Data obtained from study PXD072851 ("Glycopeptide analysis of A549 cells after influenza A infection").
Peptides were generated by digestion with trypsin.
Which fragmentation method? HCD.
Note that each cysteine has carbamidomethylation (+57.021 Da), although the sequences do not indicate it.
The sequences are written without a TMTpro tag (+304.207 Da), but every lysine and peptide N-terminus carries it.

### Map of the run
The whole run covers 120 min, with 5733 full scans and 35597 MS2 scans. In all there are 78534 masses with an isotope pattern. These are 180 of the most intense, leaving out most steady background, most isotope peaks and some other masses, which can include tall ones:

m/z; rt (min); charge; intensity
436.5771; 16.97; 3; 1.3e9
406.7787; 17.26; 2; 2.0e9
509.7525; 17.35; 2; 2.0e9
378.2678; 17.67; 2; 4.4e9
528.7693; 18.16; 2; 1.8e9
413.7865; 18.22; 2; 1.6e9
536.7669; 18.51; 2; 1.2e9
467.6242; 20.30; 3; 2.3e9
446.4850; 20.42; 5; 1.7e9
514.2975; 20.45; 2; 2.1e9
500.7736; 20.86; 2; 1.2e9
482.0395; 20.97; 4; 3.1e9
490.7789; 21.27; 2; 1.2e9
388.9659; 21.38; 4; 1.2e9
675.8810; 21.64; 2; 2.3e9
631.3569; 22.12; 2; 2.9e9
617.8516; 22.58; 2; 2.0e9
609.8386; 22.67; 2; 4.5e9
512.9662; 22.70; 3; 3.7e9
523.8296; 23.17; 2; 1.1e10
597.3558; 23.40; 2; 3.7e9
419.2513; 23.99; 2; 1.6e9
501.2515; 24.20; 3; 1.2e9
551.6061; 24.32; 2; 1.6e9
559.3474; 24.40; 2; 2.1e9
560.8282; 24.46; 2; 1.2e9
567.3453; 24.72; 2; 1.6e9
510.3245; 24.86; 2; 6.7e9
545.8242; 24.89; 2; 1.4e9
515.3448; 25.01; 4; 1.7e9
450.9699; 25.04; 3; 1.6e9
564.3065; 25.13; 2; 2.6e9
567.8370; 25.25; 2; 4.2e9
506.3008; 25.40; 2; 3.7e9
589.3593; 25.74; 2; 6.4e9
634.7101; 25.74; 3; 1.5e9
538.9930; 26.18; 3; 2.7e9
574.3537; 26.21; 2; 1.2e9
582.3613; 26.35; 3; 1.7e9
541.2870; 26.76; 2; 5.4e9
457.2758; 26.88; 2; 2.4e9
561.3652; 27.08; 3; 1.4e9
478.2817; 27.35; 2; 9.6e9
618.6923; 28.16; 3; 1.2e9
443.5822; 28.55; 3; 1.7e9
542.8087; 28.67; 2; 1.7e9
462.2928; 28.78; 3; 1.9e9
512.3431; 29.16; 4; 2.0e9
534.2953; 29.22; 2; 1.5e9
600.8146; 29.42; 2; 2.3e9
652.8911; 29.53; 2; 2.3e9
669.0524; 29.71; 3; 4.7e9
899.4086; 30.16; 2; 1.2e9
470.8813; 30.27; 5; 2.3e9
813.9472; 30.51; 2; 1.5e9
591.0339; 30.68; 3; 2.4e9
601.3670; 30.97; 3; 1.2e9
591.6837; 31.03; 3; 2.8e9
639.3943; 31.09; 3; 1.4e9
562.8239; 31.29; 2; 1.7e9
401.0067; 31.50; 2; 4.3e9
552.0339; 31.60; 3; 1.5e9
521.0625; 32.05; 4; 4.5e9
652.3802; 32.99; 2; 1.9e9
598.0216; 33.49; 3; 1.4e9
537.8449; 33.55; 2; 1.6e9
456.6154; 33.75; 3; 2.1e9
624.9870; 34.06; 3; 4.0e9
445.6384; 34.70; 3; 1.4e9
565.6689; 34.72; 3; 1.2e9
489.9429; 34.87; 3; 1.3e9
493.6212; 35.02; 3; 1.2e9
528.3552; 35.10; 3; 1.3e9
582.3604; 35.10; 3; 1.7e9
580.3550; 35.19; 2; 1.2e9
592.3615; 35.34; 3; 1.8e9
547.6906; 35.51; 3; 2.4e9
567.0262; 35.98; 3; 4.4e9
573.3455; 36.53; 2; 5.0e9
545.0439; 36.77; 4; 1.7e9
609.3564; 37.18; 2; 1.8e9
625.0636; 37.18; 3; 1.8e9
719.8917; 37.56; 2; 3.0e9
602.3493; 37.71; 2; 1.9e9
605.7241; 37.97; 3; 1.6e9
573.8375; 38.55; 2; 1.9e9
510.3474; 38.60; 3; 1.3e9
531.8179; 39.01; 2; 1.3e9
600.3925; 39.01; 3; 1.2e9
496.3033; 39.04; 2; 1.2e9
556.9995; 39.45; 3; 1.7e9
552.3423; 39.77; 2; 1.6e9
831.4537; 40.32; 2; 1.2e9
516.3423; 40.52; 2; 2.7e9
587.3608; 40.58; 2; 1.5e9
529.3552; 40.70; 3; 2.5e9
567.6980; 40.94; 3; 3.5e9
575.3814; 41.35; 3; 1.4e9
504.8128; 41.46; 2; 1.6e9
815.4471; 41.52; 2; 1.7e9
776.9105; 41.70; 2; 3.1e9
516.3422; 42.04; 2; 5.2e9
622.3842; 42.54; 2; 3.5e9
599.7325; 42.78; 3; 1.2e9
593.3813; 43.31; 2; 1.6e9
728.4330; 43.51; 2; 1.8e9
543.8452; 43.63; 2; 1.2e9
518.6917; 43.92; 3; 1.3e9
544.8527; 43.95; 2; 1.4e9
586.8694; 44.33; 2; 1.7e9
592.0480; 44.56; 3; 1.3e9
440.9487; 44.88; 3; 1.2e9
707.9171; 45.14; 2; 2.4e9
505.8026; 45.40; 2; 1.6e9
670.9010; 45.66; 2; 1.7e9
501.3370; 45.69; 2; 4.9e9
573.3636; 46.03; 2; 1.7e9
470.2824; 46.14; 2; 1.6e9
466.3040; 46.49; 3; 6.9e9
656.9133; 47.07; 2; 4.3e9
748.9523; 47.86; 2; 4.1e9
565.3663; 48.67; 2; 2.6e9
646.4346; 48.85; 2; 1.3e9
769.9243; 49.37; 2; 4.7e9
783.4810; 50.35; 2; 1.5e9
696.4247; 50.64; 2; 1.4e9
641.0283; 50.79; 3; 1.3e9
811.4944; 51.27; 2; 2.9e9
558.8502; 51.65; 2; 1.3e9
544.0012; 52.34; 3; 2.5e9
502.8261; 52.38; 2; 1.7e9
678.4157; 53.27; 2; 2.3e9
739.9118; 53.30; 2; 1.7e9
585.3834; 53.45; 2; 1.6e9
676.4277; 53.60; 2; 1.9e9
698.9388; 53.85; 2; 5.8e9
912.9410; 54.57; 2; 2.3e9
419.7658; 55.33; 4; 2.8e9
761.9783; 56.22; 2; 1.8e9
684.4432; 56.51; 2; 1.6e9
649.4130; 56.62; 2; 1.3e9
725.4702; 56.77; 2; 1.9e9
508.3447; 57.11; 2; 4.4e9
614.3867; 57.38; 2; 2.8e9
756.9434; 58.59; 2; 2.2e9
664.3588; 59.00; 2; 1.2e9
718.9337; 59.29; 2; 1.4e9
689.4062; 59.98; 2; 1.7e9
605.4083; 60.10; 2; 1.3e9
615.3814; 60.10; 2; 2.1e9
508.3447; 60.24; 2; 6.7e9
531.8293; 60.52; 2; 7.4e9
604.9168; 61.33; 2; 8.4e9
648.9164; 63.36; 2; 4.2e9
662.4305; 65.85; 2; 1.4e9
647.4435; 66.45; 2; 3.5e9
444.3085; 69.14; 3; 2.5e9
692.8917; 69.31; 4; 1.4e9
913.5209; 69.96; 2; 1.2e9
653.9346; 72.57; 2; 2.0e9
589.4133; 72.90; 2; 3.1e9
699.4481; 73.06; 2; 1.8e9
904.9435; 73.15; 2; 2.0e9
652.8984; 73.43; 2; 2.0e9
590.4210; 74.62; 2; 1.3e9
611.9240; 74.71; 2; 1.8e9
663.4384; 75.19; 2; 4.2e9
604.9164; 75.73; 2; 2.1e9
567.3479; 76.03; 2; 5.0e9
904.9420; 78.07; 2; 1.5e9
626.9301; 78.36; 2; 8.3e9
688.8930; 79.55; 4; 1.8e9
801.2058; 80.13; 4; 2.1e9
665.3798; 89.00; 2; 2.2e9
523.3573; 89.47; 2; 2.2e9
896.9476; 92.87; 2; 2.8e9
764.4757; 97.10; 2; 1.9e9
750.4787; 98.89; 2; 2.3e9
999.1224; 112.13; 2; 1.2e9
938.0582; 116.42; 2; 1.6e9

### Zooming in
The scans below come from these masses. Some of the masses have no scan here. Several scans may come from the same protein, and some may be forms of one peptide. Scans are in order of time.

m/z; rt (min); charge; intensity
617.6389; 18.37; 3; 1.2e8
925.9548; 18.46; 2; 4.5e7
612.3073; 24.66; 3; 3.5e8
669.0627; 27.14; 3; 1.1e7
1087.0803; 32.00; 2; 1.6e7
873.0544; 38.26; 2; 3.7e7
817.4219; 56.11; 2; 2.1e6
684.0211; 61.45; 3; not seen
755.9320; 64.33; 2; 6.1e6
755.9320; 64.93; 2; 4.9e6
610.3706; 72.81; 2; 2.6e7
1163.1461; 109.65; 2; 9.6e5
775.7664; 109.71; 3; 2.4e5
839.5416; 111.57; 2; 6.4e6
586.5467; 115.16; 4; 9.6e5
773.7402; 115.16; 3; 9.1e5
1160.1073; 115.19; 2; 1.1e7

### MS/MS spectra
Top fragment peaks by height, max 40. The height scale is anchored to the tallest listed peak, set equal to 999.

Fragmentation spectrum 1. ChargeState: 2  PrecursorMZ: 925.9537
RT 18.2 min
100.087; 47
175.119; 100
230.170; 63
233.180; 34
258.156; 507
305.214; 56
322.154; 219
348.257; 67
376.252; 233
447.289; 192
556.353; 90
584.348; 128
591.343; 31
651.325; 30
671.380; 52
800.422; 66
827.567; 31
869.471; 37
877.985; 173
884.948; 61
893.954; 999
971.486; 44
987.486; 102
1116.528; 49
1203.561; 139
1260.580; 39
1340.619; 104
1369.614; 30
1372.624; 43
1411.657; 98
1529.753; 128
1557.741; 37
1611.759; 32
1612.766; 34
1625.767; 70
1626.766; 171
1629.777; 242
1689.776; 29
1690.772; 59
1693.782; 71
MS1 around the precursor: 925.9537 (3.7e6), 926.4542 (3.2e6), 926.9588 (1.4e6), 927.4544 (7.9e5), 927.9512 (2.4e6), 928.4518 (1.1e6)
Candidates:
1. AAHSEGNTTAGLDM(ox)R (99%)
Source protein: T-complex protein 1 subunit beta (CCT2, P78371)
Fragment matches:
ion	m/z
y1 +R	175.119
y2 +M(ox)	322.154
b1 +A	376.252
b2 +A	447.289
b3 +H	584.348
b4 +S	671.380
b5 +E	800.422
b7 +GN	971.486
b11 2+	651.325
b13 +LD	1529.753
y2-CH4SO	258.156
y10-CH4SO	987.486
y11-CH4SO	1116.528
y12-CH4SO	1203.561
y13-CH4SO	1340.619
y14-CH4SO	1411.657
a1	348.257
a3	556.353
prec-CH4SO 2+	893.954
intact tag	305.214

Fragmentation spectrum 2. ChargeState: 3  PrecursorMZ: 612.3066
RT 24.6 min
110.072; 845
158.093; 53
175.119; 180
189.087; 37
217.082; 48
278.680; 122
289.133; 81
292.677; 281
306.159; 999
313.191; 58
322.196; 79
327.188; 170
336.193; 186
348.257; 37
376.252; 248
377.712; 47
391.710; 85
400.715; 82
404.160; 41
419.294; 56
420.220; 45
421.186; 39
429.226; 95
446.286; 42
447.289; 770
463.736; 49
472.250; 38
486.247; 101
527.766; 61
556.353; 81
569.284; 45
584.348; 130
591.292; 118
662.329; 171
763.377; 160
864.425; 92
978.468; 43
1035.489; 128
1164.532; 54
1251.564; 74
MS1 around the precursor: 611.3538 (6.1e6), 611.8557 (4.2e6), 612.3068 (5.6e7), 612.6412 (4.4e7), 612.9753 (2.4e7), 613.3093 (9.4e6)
Relative to scan 1, the neutral mass is about 15.99 Da lighter. The peaks in common include that scan's b1, b2, b3 and y1. Shifted by that mass: that scan's y2 to 306.159.
Candidates:
1. AAHSEGNTTAGLDMR (99%)
Source protein: T-complex protein 1 subunit beta (CCT2, P78371)
Fragment matches:
ion	m/z
y1 +R	175.119
y2 +M	306.159
y3 +D	421.186
y5 +GL	591.292
y6 +A	662.329
y7 +T	763.377
y8 +T	864.425
y9 +N	978.468
y10 +G	1035.489
y11 +E	1164.532
y12 +S	1251.564
b1 +A	376.252
b2 +A	447.289
b3 +H	584.348
b3 2+	292.677
b4 2+ +S	336.193
b5 2+ +E	400.715
b6 2+ +G	429.226
b7 2+ +N	486.247
y1-NH3	158.093
y2-NH3	289.133
y3-NH3	404.160
b4-H2O 2+	327.188
b5-H2O 2+	391.710
b6-H2O 2+	420.220
b8-H2O 2+	527.766
a1	348.257
a2	419.294
a3	556.353
SE-CO internal	189.087
SE internal	217.082
imm H	110.072

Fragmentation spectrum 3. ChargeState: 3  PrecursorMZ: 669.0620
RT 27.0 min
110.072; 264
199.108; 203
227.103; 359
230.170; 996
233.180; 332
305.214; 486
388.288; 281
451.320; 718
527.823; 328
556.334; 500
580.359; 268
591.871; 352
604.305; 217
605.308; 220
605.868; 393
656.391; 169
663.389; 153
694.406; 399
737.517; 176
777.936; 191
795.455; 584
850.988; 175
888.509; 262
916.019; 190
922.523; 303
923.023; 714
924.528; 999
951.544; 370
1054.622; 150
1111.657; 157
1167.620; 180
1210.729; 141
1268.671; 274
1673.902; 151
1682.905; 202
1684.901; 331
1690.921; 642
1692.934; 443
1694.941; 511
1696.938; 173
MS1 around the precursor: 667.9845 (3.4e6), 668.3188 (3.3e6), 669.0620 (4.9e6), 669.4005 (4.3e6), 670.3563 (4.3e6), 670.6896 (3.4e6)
Candidates:
1. KTSEGVTNEK (99%)
Source protein: Peptidyl-prolyl cis-trans isomerase FKBP5 (FKBP5, Q13451)
Fragment matches:
ion	m/z
y1 +K	451.320
y2 +E	580.359
y3 +N	694.406
y4 +T	795.455
y6 +GV	951.544
y8 +SE	1167.620
y9 +T	1268.671
b1 +K	737.517
b4 2+ +TSE	527.823
b5 +G	1111.657
b5 2+	556.334
b6 +V	1210.729
b6 2+	605.868
b7 2+ +T	656.391
b9 2+ +NE	777.936
prec-NH3 3+	663.389
intact tag	305.214

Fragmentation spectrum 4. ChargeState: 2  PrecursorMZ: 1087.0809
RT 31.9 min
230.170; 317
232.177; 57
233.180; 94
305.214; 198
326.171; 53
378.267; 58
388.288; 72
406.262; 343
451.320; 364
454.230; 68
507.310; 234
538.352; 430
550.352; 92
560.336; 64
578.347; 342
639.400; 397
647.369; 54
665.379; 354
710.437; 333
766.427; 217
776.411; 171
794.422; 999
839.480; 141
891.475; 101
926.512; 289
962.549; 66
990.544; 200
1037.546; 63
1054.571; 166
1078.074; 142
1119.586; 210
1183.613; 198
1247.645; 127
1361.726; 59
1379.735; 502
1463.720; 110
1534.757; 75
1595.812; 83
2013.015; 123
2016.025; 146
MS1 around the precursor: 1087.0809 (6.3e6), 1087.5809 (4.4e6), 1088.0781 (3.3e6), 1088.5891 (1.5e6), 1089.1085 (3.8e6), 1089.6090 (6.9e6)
Candidates:
1. TTASEPVEQSEATSK (99%)
Source protein: Pre-mRNA-splicing regulator WTAP (WTAP, Q15007)
Fragment matches:
ion	m/z
y1 +K	451.320
y2 +S	538.352
y3 +T	639.400
y4 +A	710.437
y5 +E	839.480
y6 +S	926.512
y7 +Q	1054.571
y8 +E	1183.613
y10 +PV	1379.735
y12 +SE	1595.812
b1 +T	406.262
b2 +T	507.310
b3 +A	578.347
b4 +S	665.379
b5 +E	794.422
b6 +P	891.475
b7 +V	990.544
b8 +E	1119.586
b9 +Q	1247.645
b11 +SE	1463.720
b12 +A	1534.757
y7-NH3	1037.546
y10-H2O	1361.726
b3-H2O	560.336
b4-H2O	647.369
b5-H2O	776.411
a1	378.267
a3	550.352
a5	766.427
a7	962.549
prec-H2O 2+	1078.074
EPV internal	326.171
PVEQ internal	454.230
intact tag	305.214

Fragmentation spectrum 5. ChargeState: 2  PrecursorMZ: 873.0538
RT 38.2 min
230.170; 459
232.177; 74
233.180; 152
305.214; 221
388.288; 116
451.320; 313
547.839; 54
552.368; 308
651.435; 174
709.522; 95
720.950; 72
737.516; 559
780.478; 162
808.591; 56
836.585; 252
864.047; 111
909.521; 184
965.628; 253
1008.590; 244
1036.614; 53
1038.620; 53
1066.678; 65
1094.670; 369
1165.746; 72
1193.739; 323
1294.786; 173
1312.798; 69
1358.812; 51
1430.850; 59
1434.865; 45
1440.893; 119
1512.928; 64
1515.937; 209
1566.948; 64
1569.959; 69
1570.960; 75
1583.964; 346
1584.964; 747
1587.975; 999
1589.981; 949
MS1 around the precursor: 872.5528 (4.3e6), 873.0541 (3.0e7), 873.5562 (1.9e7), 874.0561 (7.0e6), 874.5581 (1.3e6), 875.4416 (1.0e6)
Candidates:
1. KVEEVTK (99%)
Source protein: Nuclear pore glycoprotein p62 (NUP62, P37198)
Fragment matches:
ion	m/z
y1 +K	451.320
y2 +T	552.368
y3 +V	651.435
y4 +E	780.478
y5 +E	909.521
y6 +V	1008.590
b1 +K	737.516
b2 +V	836.585
b3 +E	965.628
b4 +E	1094.670
b4 2+	547.839
b5 +V	1193.739
b6 +T	1294.786
a1	709.522
a2	808.591
a4	1066.678
a5	1165.746
prec-H2O 2+	864.047
intact tag	305.214

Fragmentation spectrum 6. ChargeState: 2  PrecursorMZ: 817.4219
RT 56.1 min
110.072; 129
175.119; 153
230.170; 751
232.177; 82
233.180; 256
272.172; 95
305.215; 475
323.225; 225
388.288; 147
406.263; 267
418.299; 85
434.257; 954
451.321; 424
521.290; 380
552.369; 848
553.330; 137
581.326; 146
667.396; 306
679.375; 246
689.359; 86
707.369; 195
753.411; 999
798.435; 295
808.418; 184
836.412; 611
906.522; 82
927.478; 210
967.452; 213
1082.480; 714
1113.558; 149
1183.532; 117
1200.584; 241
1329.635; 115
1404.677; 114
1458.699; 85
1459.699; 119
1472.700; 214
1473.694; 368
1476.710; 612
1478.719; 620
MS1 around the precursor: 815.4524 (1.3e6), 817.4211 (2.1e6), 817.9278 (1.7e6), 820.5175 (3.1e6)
Candidates:
1. ESWEMDTK (99%)
Source protein: Peptidyl-prolyl cis-trans isomerase FKBP5 (FKBP5, Q13451)
Fragment matches:
ion	m/z
y1 +K	451.321
y2 +T	552.369
y3 +D	667.396
y4 +M	798.435
y5 +E	927.478
y6 +W	1113.558
y7 +S	1200.584
b1 +E	434.257
b2 +S	521.290
b3 +W	707.369
b4 +E	836.412
b5 +M	967.452
b6 +D	1082.480
b7 +T	1183.532
b3-H2O	689.359
a1	406.263
a3	679.375
prec-H2O 2+	808.418
intact tag	305.215

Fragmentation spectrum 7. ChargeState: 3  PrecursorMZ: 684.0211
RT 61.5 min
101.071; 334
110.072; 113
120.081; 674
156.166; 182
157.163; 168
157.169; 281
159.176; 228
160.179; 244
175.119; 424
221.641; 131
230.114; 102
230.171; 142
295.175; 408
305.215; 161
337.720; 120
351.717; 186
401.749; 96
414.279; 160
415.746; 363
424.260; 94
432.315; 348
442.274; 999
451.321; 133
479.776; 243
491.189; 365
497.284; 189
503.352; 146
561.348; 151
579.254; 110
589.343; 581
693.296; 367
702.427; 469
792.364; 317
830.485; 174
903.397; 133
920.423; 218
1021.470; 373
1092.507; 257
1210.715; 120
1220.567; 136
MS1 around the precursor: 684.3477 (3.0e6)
Candidates:
1. HFLQQATQVNAW(diox)DR (85%)
Source protein: Nuclear pore glycoprotein p62 (NUP62, P37198)
Fragment matches:
ion	m/z
y1 +R	175.119
y4 +AW(diox)D	579.254
y5 +N	693.296
y6 +V	792.364
y7 +Q	920.423
y8 +T	1021.470
y9 +A	1092.507
y10 +Q	1220.567
b1 +H	442.274
b1 2+	221.641
b2 +F	589.343
b2 2+	295.175
b3 +L	702.427
b3 2+	351.717
b4 +Q	830.485
b4 2+	415.746
b5 2+ +Q	479.776
y3-NH3	491.189
y7-NH3	903.397
a1	414.279
a2	561.348
TQ internal	230.114
imm Q	101.071
imm H	110.072
imm F	120.081
intact tag	305.215

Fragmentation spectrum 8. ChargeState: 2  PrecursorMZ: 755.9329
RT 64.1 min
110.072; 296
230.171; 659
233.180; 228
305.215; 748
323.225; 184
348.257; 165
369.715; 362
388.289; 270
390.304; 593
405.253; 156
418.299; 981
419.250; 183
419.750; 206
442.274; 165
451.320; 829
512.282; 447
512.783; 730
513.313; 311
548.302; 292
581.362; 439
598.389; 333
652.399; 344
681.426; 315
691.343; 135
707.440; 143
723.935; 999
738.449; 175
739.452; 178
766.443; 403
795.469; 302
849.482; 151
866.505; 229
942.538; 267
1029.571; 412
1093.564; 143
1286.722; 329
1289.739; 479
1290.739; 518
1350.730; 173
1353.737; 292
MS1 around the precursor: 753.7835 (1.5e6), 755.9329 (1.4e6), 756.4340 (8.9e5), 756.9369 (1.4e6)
Candidates:
1. IYANM(ox)FK (99%)
Source protein: Peptidyl-prolyl cis-trans isomerase FKBP5 (FKBP5, Q13451)
Fragment matches:
ion	m/z
y1 +K	451.320
y2 +F	598.389
y6	1093.564
b1 +I	418.299
b2 +Y	581.362
b3 +A	652.399
b4 +N	766.443
y3-CH4SO	681.426
y4-CH4SO	795.469
y5-CH4SO	866.505
y6-CH4SO	1029.571
b5-CH4SO	849.482
a1	390.304
a4	738.449
prec-CH4SO 2+	723.935
intact tag	305.215

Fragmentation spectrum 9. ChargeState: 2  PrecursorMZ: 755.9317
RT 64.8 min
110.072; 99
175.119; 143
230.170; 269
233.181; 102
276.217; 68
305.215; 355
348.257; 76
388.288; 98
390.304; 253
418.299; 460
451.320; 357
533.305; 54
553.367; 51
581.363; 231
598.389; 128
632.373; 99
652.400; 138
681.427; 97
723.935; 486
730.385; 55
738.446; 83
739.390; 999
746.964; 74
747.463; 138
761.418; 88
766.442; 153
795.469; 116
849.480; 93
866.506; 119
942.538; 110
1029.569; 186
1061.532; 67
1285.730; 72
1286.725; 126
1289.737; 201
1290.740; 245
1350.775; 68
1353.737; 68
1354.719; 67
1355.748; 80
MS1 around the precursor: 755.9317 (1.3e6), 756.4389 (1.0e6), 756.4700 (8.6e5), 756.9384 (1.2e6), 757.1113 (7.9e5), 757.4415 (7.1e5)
Same precursor as scan 8. Recurring here: scan 8's b1, b2, b3, b4, y1 and y2.
Candidates:
1. IYANM(ox)FK (99%)
Source protein: Peptidyl-prolyl cis-trans isomerase FKBP5 (FKBP5, Q13451)
Fragment matches:
ion	m/z
y1 +K	451.320
y2 +F	598.389
b1 +I	418.299
b2 +Y	581.363
b3 +A	652.400
b4 +N	766.442
y3-CH4SO	681.427
y4-CH4SO	795.469
y5-CH4SO	866.506
y6-CH4SO	1029.569
b5-CH4SO	849.480
a1	390.304
a2	553.367
a4	738.446
prec-CH4SO 2+	723.935
intact tag	305.215

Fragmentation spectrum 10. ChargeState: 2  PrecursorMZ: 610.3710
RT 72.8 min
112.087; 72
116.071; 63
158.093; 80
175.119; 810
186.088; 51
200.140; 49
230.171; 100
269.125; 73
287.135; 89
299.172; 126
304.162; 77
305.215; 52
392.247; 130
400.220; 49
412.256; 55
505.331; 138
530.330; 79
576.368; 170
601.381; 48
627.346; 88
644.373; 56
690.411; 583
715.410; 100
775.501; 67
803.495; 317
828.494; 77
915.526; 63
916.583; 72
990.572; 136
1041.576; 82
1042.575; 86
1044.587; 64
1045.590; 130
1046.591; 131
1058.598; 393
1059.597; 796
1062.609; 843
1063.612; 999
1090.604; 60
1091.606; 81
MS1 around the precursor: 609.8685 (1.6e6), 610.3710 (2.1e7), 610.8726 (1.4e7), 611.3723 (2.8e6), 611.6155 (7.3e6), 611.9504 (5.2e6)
Candidates:
1. SIANLIER (99%)
Source protein: DNA-directed RNA polymerase III subunit RPC3 (POLR3C, Q9BUI4)
Fragment matches:
ion	m/z
y1 +R	175.119
y2 +E	304.162
y4 +LI	530.330
y5 +N	644.373
y6 +A	715.410
y7 +I	828.494
b1 +S	392.247
b2 +I	505.331
b3 +A	576.368
b4 +N	690.411
b5 +L	803.495
b6 +I	916.583
y1-NH3	158.093
y2-NH3	287.135
y3-NH3	400.220
y5-NH3	627.346
a5	775.501
IAN internal	299.172
IANL internal	412.256
imm R-NH3	112.087
intact tag	305.215

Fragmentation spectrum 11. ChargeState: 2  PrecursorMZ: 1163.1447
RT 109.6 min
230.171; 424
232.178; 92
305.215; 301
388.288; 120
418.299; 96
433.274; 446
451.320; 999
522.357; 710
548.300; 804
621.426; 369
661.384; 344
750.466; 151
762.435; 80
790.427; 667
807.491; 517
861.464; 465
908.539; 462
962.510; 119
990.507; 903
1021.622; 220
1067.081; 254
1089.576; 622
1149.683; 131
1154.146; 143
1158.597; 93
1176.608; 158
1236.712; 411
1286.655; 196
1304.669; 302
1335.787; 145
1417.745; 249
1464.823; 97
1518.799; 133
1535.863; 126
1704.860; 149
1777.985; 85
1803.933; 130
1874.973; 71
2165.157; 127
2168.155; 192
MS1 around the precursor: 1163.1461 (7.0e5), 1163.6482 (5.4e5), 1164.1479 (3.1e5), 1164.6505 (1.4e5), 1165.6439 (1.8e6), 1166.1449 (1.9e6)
Candidates:
1. QDLEAEVSQLTGEVAK (99%)
Source protein: Protein diaphanous homolog 1 (DIAPH1, O60610)
Fragment matches:
ion	m/z
y1 +K	451.320
y2 +A	522.357
y3 +V	621.426
y4 +E	750.466
y5 +G	807.491
y6 +T	908.539
y7 +L	1021.622
y8 +Q	1149.683
y9 +S	1236.712
y10 +V	1335.787
y11 +E	1464.823
y12 +A	1535.863
y14 +LE	1777.985
b1 +Q	433.274
b2 +D	548.300
b3 +L	661.384
b4 +E	790.427
b5 +A	861.464
b6 +E	990.507
b7 +V	1089.576
b8 +S	1176.608
b9 +Q	1304.669
b10 +L	1417.745
b11 +T	1518.799
b13 +GE	1704.860
b14 +V	1803.933
b15 +A	1874.973
b8-H2O	1158.597
b9-H2O	1286.655
a4	762.435
a6	962.510
prec-H2O 2+	1154.146
intact tag	305.215

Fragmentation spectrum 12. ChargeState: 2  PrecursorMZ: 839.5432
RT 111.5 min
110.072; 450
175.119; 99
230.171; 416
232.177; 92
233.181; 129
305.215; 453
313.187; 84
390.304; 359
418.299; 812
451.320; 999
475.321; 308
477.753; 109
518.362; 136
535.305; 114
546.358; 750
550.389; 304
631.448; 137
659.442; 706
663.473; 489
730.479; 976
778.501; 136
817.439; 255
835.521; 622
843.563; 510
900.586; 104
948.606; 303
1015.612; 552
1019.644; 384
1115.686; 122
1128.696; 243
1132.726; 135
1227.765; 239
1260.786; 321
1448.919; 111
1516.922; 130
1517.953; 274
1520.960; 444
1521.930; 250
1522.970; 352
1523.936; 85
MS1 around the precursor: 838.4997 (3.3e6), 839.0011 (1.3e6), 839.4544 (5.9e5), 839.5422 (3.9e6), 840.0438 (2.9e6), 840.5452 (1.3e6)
Candidates:
1. IGAIAIGDLVK (99%)
Source protein: T-complex protein 1 subunit beta (CCT2, P78371)
Fragment matches:
ion	m/z
y1 +K	451.320
y2 +V	550.389
y3 +L	663.473
y4 +D	778.501
y5 +G	835.521
y6 +I	948.606
y7 +A	1019.644
y8 +I	1132.726
y10 +GA	1260.786
b1 +I	418.299
b2 +G	475.321
b3 +A	546.358
b4 +I	659.442
b5 +A	730.479
b6 +I	843.563
b7 +G	900.586
b8 +D	1015.612
b9 +L	1128.696
b10 +V	1227.765
a1	390.304
a3	518.362
a4	631.448
GAIA internal	313.187
intact tag	305.215

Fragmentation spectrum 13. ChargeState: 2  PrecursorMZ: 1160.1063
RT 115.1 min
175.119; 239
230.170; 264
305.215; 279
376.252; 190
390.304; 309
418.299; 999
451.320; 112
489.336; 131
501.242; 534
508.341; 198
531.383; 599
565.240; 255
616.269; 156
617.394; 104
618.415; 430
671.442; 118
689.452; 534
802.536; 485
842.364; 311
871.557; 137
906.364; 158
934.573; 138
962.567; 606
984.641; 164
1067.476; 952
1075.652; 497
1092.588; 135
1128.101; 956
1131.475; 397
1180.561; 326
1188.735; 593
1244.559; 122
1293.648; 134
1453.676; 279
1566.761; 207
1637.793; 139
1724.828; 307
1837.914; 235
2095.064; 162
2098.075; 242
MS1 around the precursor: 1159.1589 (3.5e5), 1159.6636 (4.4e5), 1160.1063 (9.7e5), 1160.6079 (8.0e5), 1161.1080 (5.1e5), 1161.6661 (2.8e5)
Candidates:
1. LLSALCILPQPEDM(ox)NER (99%)
Source protein: Protein diaphanous homolog 1 (DIAPH1, O60610)
Fragment matches:
ion	m/z
y1 +R	175.119
y4 +M(ox)NE	565.240
y7 +PED	906.364
y9 +PQ	1131.475
y10 +L	1244.559
b1 +L	418.299
b2 +L	531.383
b3 +S	618.415
b4 +A	689.452
b5 +L	802.536
b6 +C	962.567
b7 +I	1075.652
b8 +L	1188.735
y4-CH4SO	501.242
y5-CH4SO	616.269
y7-CH4SO	842.364
y9-CH4SO	1067.476
y10-CH4SO	1180.561
y11-CH4SO	1293.648
y12-CH4SO	1453.676
y13-CH4SO	1566.761
y14-CH4SO	1637.793
y15-CH4SO	1724.828
y16-CH4SO	1837.914
b4-H2O	671.442
a1	390.304
a6	934.573
prec-CH4SO 2+	1128.101
intact tag	305.215

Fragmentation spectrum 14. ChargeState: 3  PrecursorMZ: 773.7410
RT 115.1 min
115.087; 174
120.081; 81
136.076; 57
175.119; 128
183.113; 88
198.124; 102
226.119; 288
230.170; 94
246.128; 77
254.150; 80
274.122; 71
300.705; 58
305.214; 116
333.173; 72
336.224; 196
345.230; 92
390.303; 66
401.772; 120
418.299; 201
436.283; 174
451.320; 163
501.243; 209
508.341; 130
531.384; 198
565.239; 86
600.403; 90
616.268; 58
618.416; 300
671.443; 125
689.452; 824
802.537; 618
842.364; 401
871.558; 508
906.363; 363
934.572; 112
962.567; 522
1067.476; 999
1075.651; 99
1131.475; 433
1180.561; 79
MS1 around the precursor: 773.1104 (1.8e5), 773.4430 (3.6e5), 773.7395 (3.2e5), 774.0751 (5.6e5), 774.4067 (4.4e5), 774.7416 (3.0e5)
Same neutral mass as scan 13, at another charge and at about the same time. Recurring here: scan 13's b4, b5, b6, b7, y1, y4, y7 and y9.
Candidates:
1. LLSALCILPQPEDM(ox)NER (99%)
Source protein: Protein diaphanous homolog 1 (DIAPH1, O60610)
Fragment matches:
ion	m/z
y1 +R	175.119
y4 +M(ox)NE	565.239
y7 +PED	906.363
y9 +PQ	1131.475
b1 +L	418.299
b2 +L	531.384
b3 +S	618.416
b4 +A	689.452
b5 +L	802.537
b6 +C	962.567
b7 +I	1075.651
y4-CH4SO	501.243
y4-H2O 2+	274.122
y5-CH4SO	616.268
y7-CH4SO	842.364
y9-CH4SO	1067.476
y10-CH4SO	1180.561
b3-H2O	600.403
b4-H2O	671.443
a1	390.303
a6	934.572
PQ-CO internal	198.124
PQ internal	226.119
intact tag	305.214

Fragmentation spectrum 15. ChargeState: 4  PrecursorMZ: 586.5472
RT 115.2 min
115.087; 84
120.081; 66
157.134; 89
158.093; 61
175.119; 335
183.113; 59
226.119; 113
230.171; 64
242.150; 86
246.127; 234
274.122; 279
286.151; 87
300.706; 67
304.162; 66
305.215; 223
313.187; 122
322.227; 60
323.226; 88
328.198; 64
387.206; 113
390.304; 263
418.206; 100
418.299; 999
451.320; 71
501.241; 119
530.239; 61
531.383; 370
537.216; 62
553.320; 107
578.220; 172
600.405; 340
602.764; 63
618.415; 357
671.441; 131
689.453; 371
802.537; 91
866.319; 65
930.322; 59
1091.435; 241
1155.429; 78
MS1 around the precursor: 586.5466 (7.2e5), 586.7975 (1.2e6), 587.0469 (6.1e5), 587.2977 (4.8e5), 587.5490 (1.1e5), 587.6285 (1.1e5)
Compared with scan 14, this peptide measures about 23.96 Da heavier. Recurring here: scan 14's b1, b2, b3, b4, b5 and y1. Shifted by that mass: that scan's y7 to 930.322, y9 to 1155.429.
Candidates:
1. LLSALCILPQPEDM(ox)NER, carrying an aluminium ion in place of three protons (+23.958 Da) at an undetermined site (90%)
Source protein: Protein diaphanous homolog 1 (DIAPH1, O60610)
Fragment matches:
ion	m/z
y1 +R	175.119
y2 +E	304.162
y3 +N	418.206
y7	930.322
y9 +PQ	1155.429
y9 2+	578.220
b1 +L	418.299
b2 +L	531.383
b3 +S	618.415
b4 +A	689.453
b5 +L	802.537
y1-NH3	158.093
y2-H2O	286.151
y4-CH4SO	501.241
y4-H2O 2+	274.122
y7-CH4SO	866.319
y9-CH4SO	1091.435
b3-H2O	600.405
b4-H2O	671.441
a1	390.304
PQ internal	226.119
LCI internal	387.206
intact tag	305.215

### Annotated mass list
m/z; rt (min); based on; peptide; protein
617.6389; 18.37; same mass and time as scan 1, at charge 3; AAHSEGNTTAGLDM(ox)R; CCT2
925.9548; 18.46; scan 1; AAHSEGNTTAGLDM(ox)R; CCT2
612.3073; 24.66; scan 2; AAHSEGNTTAGLDMR; CCT2
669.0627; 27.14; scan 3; KTSEGVTNEK; FKBP5
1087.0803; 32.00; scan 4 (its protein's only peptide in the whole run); TTASEPVEQSEATSK; WTAP (rests on one peptide)
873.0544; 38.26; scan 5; KVEEVTK; NUP62
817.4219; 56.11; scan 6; ESWEMDTK; FKBP5
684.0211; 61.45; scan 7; HFLQQATQVNAW(diox)DR; NUP62
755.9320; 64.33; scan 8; IYANM(ox)FK; FKBP5
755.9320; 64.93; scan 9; IYANM(ox)FK; FKBP5
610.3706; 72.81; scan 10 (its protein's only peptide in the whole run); SIANLIER; POLR3C (rests on one peptide)
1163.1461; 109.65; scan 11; QDLEAEVSQLTGEVAK; DIAPH1
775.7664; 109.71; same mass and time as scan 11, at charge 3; QDLEAEVSQLTGEVAK; DIAPH1
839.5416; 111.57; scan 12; IGAIAIGDLVK; CCT2
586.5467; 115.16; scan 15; LLSALCILPQPEDM(ox)NER, carrying an aluminium ion in place of three protons (+23.958 Da) at an undetermined site; DIAPH1
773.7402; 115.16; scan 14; LLSALCILPQPEDM(ox)NER; DIAPH1
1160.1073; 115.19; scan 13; LLSALCILPQPEDM(ox)NER; DIAPH1

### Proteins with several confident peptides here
- Scans 1, 2 and 12: 2 peptides of T-complex protein 1 subunit beta (CCT2, P78371). These scans cover residues 30-40 and 467-481 of its 535 residues.
- Scans 3, 6, 8 and 9: 3 peptides of Peptidyl-prolyl cis-trans isomerase FKBP5 (FKBP5, Q13451). These scans cover residues 255-262, 408-414 and 432-441 of its 457 residues.
- Scans 5 and 7: 2 peptides of Nuclear pore glycoprotein p62 (NUP62, P37198). These scans cover residues 350-363 and 498-504 of its 522 residues.
- Scans 11, 13, 14 and 15: 2 peptides of Protein diaphanous homolog 1 (DIAPH1, O60610). These scans cover residues 262-278 and 535-550 of its 1272 residues.